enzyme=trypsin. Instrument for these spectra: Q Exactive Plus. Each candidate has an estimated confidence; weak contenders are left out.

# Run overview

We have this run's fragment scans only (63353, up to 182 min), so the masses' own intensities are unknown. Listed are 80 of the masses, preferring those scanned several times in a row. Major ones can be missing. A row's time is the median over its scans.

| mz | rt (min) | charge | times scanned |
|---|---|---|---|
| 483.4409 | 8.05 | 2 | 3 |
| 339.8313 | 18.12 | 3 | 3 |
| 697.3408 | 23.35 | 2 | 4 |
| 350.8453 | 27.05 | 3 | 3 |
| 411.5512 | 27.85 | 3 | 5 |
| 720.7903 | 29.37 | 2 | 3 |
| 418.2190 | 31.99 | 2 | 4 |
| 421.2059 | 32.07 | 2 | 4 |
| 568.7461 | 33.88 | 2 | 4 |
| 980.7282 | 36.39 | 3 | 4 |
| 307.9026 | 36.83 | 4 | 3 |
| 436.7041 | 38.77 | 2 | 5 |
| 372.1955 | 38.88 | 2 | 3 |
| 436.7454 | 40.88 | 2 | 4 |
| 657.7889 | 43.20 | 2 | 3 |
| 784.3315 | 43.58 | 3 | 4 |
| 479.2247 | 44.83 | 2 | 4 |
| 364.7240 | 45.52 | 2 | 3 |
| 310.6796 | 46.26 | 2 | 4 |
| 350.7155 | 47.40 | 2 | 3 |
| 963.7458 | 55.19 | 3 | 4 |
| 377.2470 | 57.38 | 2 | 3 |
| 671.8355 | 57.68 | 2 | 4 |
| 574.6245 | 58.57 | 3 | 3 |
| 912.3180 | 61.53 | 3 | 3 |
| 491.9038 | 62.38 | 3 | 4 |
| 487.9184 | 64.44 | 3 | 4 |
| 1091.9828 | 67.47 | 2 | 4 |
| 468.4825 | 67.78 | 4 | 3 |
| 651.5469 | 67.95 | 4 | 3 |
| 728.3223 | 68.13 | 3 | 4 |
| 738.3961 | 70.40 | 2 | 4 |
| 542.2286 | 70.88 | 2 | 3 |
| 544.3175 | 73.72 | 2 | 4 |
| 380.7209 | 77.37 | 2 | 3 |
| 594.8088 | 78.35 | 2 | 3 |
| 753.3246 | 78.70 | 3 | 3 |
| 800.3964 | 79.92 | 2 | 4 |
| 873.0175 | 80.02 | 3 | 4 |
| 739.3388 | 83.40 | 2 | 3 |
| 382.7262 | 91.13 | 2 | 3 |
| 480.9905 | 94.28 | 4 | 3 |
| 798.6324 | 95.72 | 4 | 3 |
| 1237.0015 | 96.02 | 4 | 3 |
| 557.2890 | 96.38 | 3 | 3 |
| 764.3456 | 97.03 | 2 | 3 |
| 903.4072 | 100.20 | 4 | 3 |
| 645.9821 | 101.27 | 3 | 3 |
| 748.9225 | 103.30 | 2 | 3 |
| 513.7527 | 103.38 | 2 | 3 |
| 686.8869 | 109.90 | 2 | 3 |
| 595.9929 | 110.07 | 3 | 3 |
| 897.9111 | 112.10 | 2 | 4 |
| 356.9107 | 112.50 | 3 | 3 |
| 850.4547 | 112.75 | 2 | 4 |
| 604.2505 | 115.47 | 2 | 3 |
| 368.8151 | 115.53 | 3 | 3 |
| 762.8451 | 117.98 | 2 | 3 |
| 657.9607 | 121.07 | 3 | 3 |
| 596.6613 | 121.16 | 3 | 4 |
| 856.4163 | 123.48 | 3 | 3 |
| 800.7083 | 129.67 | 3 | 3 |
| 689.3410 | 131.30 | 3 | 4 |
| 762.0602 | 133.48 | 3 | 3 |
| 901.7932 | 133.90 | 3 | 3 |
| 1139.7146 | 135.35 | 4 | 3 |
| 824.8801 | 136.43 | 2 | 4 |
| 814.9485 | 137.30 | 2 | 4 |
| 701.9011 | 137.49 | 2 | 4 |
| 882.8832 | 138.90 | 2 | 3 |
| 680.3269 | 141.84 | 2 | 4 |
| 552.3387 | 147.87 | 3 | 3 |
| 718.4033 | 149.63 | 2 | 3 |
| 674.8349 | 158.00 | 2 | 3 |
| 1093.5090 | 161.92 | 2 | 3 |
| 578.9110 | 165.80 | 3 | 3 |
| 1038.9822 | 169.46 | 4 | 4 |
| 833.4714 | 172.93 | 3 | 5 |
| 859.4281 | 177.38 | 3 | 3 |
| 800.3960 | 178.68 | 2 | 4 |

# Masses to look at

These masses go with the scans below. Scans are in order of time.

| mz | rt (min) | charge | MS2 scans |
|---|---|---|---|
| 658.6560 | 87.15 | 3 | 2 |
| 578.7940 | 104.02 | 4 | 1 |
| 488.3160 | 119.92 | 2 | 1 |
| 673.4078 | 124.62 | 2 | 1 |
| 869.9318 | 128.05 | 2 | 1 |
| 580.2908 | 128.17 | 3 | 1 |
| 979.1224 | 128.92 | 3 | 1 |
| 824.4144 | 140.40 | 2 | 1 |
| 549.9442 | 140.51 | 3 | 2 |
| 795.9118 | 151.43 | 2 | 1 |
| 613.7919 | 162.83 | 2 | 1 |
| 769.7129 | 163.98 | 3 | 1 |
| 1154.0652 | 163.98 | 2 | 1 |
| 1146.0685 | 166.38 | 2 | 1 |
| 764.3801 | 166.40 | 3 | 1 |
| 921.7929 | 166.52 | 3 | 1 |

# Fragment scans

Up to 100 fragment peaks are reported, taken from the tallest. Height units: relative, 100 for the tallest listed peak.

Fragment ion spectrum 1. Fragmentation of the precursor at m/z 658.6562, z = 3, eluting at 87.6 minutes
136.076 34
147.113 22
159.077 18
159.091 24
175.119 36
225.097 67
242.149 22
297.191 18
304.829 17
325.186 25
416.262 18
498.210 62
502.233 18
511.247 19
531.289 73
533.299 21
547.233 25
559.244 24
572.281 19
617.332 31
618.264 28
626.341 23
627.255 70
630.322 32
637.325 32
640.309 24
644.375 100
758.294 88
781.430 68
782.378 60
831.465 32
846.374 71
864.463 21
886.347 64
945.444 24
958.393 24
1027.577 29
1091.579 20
Interpretation: RQM[Oxidation]DAIDVTM[Oxidation]HLDQLR
Posterior probability: 99%
Other candidates: none in contention
Identified fragments: {"y(1)": 175.12, "y(3)": 416.26, "y(4)": 531.29, "y(5)": 644.38, "y(6)": 781.43, "b(4)": 547.23, "b(5)": 618.26, "b(7)": 846.37, "b(8)": 945.44, "y(7)-CH4SO": 864.46, "b(7)-CH4SO": 782.38, "parent-CH4SO^3": 637.33}

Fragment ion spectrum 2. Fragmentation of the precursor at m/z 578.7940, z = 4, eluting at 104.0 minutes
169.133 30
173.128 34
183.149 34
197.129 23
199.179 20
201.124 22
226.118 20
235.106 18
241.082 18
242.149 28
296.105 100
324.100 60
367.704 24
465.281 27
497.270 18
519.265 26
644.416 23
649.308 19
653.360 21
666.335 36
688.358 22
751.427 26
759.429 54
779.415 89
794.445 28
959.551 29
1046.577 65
Interpretation: unidentified

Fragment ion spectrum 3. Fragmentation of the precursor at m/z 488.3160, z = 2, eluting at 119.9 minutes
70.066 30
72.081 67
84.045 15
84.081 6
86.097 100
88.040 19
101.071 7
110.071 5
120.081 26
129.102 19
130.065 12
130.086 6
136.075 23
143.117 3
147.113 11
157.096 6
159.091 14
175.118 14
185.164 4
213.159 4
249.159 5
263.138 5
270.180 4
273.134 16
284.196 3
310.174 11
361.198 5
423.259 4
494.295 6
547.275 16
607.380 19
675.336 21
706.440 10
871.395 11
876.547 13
Interpretation: VGLVLALYK
Posterior probability: 99%
Other candidates: none in contention
Identified fragments: {"y(1)": 147.11, "y(2)": 310.17, "y(3)": 423.26, "y(4)": 494.30, "y(5)": 607.38, "y(6)": 706.44, "y(8)": 876.55, "b(2)": 157.10, "b(3)": 270.18, "y(1)-NH3": 130.09, "a(2)": 129.10, "internal-LV-CO": 185.16, "internal-LV": 213.16, "internal-VLA": 284.20, "Imm-V": 72.08, "Imm-K-NH3": 84.08, "Imm-L/I": 86.10, "Imm-Y": 136.08}

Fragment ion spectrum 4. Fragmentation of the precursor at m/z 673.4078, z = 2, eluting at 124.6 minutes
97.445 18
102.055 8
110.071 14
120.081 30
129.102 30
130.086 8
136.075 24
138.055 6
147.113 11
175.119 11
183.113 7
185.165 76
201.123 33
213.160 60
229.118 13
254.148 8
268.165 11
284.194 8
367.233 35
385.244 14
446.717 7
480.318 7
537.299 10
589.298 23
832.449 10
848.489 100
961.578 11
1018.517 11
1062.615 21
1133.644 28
Interpretation: IVATLPTINYLK
Posterior probability: 99%
Other candidates: none in contention
Identified fragments: {"y(1)": 147.11, "y(4)": 537.30, "y(7)": 848.49, "y(8)": 961.58, "y(9)": 1062.62, "y(10)": 1133.64, "b(2)": 213.16, "b(3)": 284.19, "b(4)": 385.24, "y(1)-H2O": 129.10, "y(1)-NH3": 130.09, "b(4)-H2O": 367.23, "b(5)-H2O": 480.32, "a(2)": 185.17, "internal-PTINY": 589.30, "Imm-Y": 136.08}

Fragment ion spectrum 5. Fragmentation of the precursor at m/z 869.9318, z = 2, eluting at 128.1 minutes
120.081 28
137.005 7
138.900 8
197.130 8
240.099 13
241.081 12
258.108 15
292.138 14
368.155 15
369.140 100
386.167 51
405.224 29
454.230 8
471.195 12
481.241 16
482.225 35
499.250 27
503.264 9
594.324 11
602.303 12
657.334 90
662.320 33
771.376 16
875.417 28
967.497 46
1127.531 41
Interpretation: QEQLIC[Carbamidomethyl]PVNPGHLSF
Posterior probability: 99%
Other candidates: none in contention
Identified fragments: {"y(4)": 503.26, "y(6)": 657.33, "y(7)": 771.38, "y(9)": 967.50, "y(10)": 1127.53, "b(2)": 258.11, "b(3)": 386.17, "b(4)": 499.25, "b(2)-H2O": 240.10, "b(2)-NH3": 241.08, "b(3)-H2O": 368.16, "b(3)-NH3": 369.14, "b(4)-H2O": 481.24, "b(4)-NH3": 482.23, "b(5)-H2O": 594.32, "internal-PV": 197.13, "internal-PGH": 292.14, "internal-PGHL": 405.22, "internal-PVNPGH": 602.30, "Imm-F": 120.08}

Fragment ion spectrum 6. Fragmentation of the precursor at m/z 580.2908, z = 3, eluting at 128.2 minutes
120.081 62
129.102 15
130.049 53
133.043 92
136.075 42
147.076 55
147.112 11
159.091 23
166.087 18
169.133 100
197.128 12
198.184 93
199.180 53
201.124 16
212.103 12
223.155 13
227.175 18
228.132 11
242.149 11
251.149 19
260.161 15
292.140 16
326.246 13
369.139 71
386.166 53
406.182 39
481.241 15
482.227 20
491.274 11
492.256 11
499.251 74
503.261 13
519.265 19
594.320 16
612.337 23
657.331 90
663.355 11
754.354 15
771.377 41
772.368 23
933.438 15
The same neutral mass as scan 5, at another charge and at about the same time. Recurring here: that scan's b(3), b(4), y(4), y(6) and y(7).
Interpretation: QEQLIC[Carbamidomethyl]PVNPGHLSF
Posterior probability: 99%
Other candidates: none in contention
Identified fragments: {"y(1)": 166.09, "y(4)": 503.26, "y(6)": 657.33, "y(7)": 771.38, "b(3)": 386.17, "b(4)": 499.25, "b(5)": 612.34, "b(6)": 772.37, "b(3)-NH3": 369.14, "b(4)-H2O": 481.24, "b(4)-NH3": 482.23, "b(5)-H2O": 594.32, "b(6)-H2O": 754.35, "internal-PV-CO": 169.13, "internal-PV": 197.13, "internal-LI-CO": 199.18, "internal-LS": 201.12, "internal-NP": 212.10, "internal-HL-CO": 223.16, "internal-LI": 227.18, "internal-QL": 242.15, "internal-HL": 251.15, "internal-PGH": 292.14, "internal-NPGH": 406.18, "internal-PGHLS": 492.26, "Imm-F": 120.08, "Imm-C(cam)": 133.04}

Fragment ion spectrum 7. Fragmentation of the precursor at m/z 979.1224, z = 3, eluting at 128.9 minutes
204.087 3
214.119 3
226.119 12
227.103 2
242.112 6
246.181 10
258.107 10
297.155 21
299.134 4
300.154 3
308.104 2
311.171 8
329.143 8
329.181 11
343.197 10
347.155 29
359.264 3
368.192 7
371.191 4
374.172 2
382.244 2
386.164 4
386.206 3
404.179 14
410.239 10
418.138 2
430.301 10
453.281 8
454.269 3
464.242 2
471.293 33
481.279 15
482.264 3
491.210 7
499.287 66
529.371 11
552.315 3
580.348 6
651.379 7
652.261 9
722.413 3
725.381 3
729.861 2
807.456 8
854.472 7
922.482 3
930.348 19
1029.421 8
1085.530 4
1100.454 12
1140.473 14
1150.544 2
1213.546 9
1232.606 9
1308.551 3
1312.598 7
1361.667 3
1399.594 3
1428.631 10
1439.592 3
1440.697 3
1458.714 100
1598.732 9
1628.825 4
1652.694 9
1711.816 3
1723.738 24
Interpretation: FC[Carbamidomethyl]QEFQHYPAMGGVAPQALAVAASGPGSS
Posterior probability: 90%
Other candidates: none in contention
Identified fragments: {"y(4)": 347.16, "y(5)": 404.18, "y(6)": 491.21, "b(2)": 308.10, "b(8)": 1140.47, "b(10)": 1308.55, "b(11)": 1439.59, "b(14)": 1652.69, "b(15)": 1723.74, "y(4)-H2O": 329.14, "y(5)-H2O": 386.16}

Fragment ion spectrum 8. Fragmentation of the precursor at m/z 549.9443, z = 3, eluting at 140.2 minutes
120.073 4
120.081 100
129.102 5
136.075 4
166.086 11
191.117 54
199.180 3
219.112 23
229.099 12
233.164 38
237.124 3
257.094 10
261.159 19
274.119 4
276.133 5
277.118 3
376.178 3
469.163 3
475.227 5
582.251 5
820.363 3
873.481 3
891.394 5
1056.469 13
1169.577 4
Interpretation: AFIFIDESHITHAF
Posterior probability: 90%
Other candidates: none in contention
Identified fragments: {"y(1)": 166.09, "y(2)": 237.12, "y(4)": 475.23, "y(9)": 1056.47, "b(2)": 219.11, "a(2)": 191.12, "internal-FI-CO": 233.16, "internal-FI": 261.16, "internal-DESH": 469.16, "Imm-F": 120.08}

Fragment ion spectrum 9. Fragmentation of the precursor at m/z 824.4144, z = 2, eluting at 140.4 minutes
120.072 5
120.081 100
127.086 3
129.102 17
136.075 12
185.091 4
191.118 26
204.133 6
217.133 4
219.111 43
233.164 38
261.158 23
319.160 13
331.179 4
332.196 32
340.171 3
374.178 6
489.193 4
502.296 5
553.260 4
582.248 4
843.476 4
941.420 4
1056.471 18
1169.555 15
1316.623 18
Interpretation: AFIFIDESHITHAF
Posterior probability: 85%
Other candidates: none in contention
Identified fragments: {"y(3)": 374.18, "y(9)": 1056.47, "y(10)": 1169.56, "y(11)": 1316.62, "b(2)": 219.11, "b(3)": 332.20, "a(2)": 191.12, "internal-FI-CO": 233.16, "internal-FI": 261.16, "Imm-F": 120.08}

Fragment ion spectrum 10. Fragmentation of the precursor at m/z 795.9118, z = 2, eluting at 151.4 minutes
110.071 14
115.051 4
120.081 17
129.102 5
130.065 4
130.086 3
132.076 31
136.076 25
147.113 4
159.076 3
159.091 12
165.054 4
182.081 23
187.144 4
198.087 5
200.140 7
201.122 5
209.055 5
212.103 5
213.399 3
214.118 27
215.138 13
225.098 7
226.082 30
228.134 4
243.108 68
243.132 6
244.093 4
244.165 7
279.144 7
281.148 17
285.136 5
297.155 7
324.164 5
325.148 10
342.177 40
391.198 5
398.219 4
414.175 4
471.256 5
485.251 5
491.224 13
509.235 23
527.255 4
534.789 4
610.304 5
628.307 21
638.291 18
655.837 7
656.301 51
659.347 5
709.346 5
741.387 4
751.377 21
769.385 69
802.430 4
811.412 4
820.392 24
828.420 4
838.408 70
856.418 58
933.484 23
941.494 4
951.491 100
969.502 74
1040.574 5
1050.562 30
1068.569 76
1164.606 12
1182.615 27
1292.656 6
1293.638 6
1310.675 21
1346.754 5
Interpretation: ELEHFLSLVNQVY
Posterior probability: 99%
Other candidates: none in contention
Identified fragments: {"y(1)": 182.08, "y(2)": 281.15, "b(2)": 243.13, "b(4)": 509.24, "b(5)": 656.30, "b(6)": 769.39, "b(7)": 856.42, "b(8)": 969.50, "b(8)^2": 485.25, "b(9)": 1068.57, "b(9)^2": 534.79, "b(10)": 1182.62, "b(11)": 1310.68, "b(11)^2": 655.84, "y(3)-H2O": 391.20, "b(4)-H2O": 491.22, "b(5)-H2O": 638.29, "b(6)-H2O": 751.38, "b(7)-H2O": 838.41, "b(8)-H2O": 951.49, "b(9)-H2O": 1050.56, "b(10)-H2O": 1164.61, "b(11)-H2O": 1292.66, "b(11)-NH3": 1293.64, "a(2)": 215.14, "a(5)": 628.31, "a(6)": 741.39, "a(7)": 828.42, "a(9)": 1040.57, "internal-QV-CO": 200.14, "internal-LS": 201.12, "internal-VN": 214.12, "internal-QV": 228.13, "internal-NQ": 243.11, "internal-HF": 285.14, "internal-VNQ": 342.18, "internal-HFL": 398.22, "internal-EHF": 414.18, "Imm-H": 110.07, "Imm-F": 120.08, "Imm-Y": 136.08}

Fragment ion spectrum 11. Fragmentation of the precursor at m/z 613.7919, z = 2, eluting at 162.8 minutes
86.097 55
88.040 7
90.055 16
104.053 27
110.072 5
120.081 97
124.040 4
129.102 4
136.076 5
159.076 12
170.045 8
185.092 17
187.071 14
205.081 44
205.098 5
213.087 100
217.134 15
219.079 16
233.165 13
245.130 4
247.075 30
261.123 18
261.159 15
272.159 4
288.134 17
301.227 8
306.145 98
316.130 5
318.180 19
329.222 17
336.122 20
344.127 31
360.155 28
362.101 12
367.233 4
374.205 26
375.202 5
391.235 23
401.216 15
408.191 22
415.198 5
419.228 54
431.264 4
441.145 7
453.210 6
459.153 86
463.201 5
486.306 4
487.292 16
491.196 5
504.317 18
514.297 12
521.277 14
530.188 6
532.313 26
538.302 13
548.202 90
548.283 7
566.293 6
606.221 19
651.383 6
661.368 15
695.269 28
Interpretation: TGFLLFPDMDA
Posterior probability: 99%
Other candidates: none in contention
Identified fragments: {"y(1)": 90.06, "y(2)": 205.08, "y(3)": 336.12, "y(5)": 548.20, "y(6)": 695.27, "b(2)": 159.08, "b(3)": 306.15, "b(4)": 419.23, "b(5)": 532.31, "y(2)-H2O": 187.07, "y(5)-H2O": 530.19, "b(3)-H2O": 288.13, "b(4)-H2O": 401.22, "b(5)-H2O": 514.30, "b(6)-H2O": 661.37, "a(4)": 391.24, "a(5)": 504.32, "internal-PD-CO": 185.09, "internal-GF": 205.10, "internal-PD": 213.09, "internal-FP-CO": 217.13, "internal-DM-CO": 219.08, "internal-FL-CO": 233.17, "internal-FP": 245.13, "internal-DM": 247.08, "internal-FL": 261.16, "internal-GFL": 318.18, "internal-PDM": 344.13, "internal-FPD": 360.16, "internal-DMD": 362.10, "internal-GFLL": 431.26, "internal-PDMD": 459.15, "internal-FPDM": 491.20, "Imm-L/I": 86.10, "Imm-D": 88.04, "Imm-M": 104.05, "Imm-F": 120.08}

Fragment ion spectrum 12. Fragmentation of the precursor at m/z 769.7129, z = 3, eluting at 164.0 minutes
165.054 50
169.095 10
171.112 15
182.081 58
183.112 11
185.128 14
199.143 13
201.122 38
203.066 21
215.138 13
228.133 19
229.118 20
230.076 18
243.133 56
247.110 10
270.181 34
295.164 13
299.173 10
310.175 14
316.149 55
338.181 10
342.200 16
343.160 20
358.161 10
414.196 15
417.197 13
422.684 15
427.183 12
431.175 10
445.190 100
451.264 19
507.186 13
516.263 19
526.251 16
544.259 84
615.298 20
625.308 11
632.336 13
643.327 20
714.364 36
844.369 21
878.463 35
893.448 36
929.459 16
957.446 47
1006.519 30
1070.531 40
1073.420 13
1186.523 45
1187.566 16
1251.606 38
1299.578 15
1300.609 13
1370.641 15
Interpretation: SDIEVVAINDPFM[Oxidation]DISHLIY
Posterior probability: 98%
Other candidates: none in contention
Identified fragments: {"y(1)": 182.08, "y(2)": 295.16, "y(5)": 632.34, "y(10)": 1251.61, "b(2)": 203.07, "b(3)": 316.15, "b(4)": 445.19, "b(5)": 544.26, "b(6)": 643.33, "b(7)": 714.36, "b(4)-H2O": 427.18, "b(5)-H2O": 526.25, "a(4)": 417.20, "a(5)": 516.26, "internal-VVA": 270.18, "internal-ISH": 338.18, "internal-IEV": 342.20, "internal-IND": 343.16, "internal-DIE": 358.16, "internal-AIND": 414.20, "internal-ISHL": 451.26, "internal-DPFM[Oxidation]": 507.19}

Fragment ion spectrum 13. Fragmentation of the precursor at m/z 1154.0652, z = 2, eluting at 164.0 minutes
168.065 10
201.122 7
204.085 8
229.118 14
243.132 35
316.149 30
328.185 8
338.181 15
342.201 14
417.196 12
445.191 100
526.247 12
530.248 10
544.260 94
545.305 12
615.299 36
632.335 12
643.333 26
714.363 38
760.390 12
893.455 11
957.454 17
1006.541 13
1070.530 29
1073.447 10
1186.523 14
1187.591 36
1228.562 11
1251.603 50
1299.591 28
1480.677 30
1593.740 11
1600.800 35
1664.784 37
Same neutral mass as scan 12, in a different charge state and at about the same time. Recurring here: scan 12's b(3), b(4), b(5), b(6), b(7), y(5) and y(10).
Interpretation: SDIEVVAINDPFM[Oxidation]DISHLIY
Posterior probability: 90%
Other candidates: none in contention
Identified fragments: {"y(4)": 545.31, "y(5)": 632.34, "y(10)": 1251.60, "y(12)": 1480.68, "y(13)": 1593.74, "y(14)": 1664.78, "b(3)": 316.15, "b(4)": 445.19, "b(5)": 544.26, "b(6)": 643.33, "b(7)": 714.36, "y(14)-CH4SO": 1600.80, "b(5)-H2O": 526.25, "a(4)": 417.20, "internal-IS": 201.12, "internal-DI": 229.12, "internal-IE": 243.13, "internal-EVV": 328.19, "internal-ISH": 338.18, "internal-IEV": 342.20}

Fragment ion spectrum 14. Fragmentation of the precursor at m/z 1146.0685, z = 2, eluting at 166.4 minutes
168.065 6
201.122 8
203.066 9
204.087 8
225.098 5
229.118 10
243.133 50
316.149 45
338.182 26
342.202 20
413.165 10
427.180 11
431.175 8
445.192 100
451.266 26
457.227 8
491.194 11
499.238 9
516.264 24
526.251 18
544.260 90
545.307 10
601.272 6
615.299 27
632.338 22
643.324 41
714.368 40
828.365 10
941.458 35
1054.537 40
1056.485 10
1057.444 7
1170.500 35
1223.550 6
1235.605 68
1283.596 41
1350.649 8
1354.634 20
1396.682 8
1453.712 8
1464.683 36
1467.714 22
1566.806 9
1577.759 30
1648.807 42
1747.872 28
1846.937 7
Relative to scan 13, the neutral mass is about 15.99 Da lighter. The peaks in common include scan 13's b(3), b(4), b(5), b(6), b(7), y(4) and y(5). Moved by the same mass: scan 13's y(10) to 1235.61, y(12) to 1464.68, y(13) to 1577.76, y(14) to 1648.81.
Interpretation: SDIEVVAINDPFMDISHLIY
Posterior probability: 99%
Other candidates: none in contention
Identified fragments: {"y(4)": 545.31, "y(5)": 632.34, "y(10)": 1235.61, "y(11)": 1350.65, "y(12)": 1464.68, "y(13)": 1577.76, "y(14)": 1648.81, "y(15)": 1747.87, "y(16)": 1846.94, "b(2)": 203.07, "b(3)": 316.15, "b(4)": 445.19, "b(5)": 544.26, "b(6)": 643.32, "b(7)": 714.37, "b(4)-H2O": 427.18, "b(5)-H2O": 526.25, "b(12)-NH3": 1283.60, "a(5)": 516.26, "internal-IS": 201.12, "internal-SH": 225.10, "internal-DI": 229.12, "internal-IE": 243.13, "internal-ISH": 338.18, "internal-IEV": 342.20, "internal-ISHL": 451.27, "internal-DIEV": 457.23, "internal-DPFM": 491.19}

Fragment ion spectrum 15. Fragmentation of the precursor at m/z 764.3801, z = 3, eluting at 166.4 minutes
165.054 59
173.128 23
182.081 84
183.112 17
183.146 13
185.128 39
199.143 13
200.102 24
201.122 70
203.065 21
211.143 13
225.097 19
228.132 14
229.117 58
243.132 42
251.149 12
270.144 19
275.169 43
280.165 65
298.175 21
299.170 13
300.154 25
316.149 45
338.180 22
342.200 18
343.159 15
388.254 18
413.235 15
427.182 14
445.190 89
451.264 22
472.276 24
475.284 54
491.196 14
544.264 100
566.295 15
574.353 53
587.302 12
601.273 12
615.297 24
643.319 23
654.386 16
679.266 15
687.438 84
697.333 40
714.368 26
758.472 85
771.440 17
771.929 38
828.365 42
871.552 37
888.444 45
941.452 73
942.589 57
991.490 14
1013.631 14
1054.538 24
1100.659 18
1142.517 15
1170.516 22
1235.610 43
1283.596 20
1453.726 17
The same neutral mass as scan 14, at another charge and at about the same time. The peaks in common include that scan's b(2), b(3), b(4), b(5), b(6), b(7) and y(10).
Interpretation: SDIEVVAINDPFMDISHLIY
Posterior probability: 90%
Other candidates: none in contention
Identified fragments: {"y(1)": 182.08, "y(8)": 991.49, "y(10)": 1235.61, "b(2)": 203.07, "b(3)": 316.15, "b(4)": 445.19, "b(5)": 544.26, "b(6)": 643.32, "b(7)": 714.37, "b(4)-H2O": 427.18, "b(12)-NH3": 1283.60, "internal-AIN": 299.17, "internal-ISH": 338.18, "internal-IEV": 342.20, "internal-IND": 343.16, "internal-ISHL": 451.26, "internal-DPFM": 491.20}

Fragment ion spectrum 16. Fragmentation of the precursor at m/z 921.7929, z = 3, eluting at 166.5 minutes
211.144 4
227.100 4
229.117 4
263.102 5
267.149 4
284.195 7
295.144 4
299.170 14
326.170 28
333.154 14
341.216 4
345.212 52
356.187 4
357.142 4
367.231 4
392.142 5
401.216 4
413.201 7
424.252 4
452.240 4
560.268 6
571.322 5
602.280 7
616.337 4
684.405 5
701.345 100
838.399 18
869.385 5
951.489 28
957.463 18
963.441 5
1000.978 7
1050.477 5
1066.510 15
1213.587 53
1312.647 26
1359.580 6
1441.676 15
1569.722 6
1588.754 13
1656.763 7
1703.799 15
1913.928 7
Interpretation: GLLGQFFSPLDFEVFDLHPGSDPTK
Posterior probability: 99%
Other candidates: none in contention
Identified fragments: {"y(3)": 345.21, "y(7)": 701.35, "y(8)": 838.40, "y(9)": 951.49, "y(10)": 1066.51, "y(11)": 1213.59, "y(12)": 1312.65, "y(13)": 1441.68, "y(14)": 1588.75, "y(15)": 1703.80, "y(17)": 1913.93, "y(17)^2": 957.46, "y(18)^2": 1000.98, "b(3)": 284.20, "b(4)": 341.22, "b(6)": 616.34, "internal-PL": 211.14, "internal-LD": 229.12, "internal-DF": 263.10, "internal-FF-CO": 267.15, "internal-FF": 295.14, "internal-LGQ": 299.17, "internal-PLD": 326.17, "internal-GQF": 333.15, "internal-PGSD": 357.14, "internal-DFE": 392.14, "internal-SPLD": 413.20, "internal-PLDFE": 602.28}

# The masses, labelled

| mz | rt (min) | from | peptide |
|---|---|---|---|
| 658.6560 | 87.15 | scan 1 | RQM[Oxidation]DAIDVTM[Oxidation]HLDQLR |
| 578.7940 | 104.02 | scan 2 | not assigned |
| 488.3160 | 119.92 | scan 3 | VGLVLALYK |
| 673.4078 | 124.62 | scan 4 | IVATLPTINYLK |
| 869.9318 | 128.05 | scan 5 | QEQLIC[Carbamidomethyl]PVNPGHLSF |
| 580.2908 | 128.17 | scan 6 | QEQLIC[Carbamidomethyl]PVNPGHLSF |
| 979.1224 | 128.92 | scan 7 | FC[Carbamidomethyl]QEFQHYPAMGGVAPQALAVAASGPGSS |
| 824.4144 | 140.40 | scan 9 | AFIFIDESHITHAF |
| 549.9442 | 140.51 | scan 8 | AFIFIDESHITHAF |
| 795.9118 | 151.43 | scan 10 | ELEHFLSLVNQVY |
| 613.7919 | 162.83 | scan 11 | TGFLLFPDMDA |
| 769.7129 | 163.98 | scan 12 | SDIEVVAINDPFM[Oxidation]DISHLIY |
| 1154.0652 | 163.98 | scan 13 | SDIEVVAINDPFM[Oxidation]DISHLIY |
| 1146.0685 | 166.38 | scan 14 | SDIEVVAINDPFMDISHLIY |
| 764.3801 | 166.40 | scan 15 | SDIEVVAINDPFMDISHLIY |
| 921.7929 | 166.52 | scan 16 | GLLGQFFSPLDFEVFDLHPGSDPTK |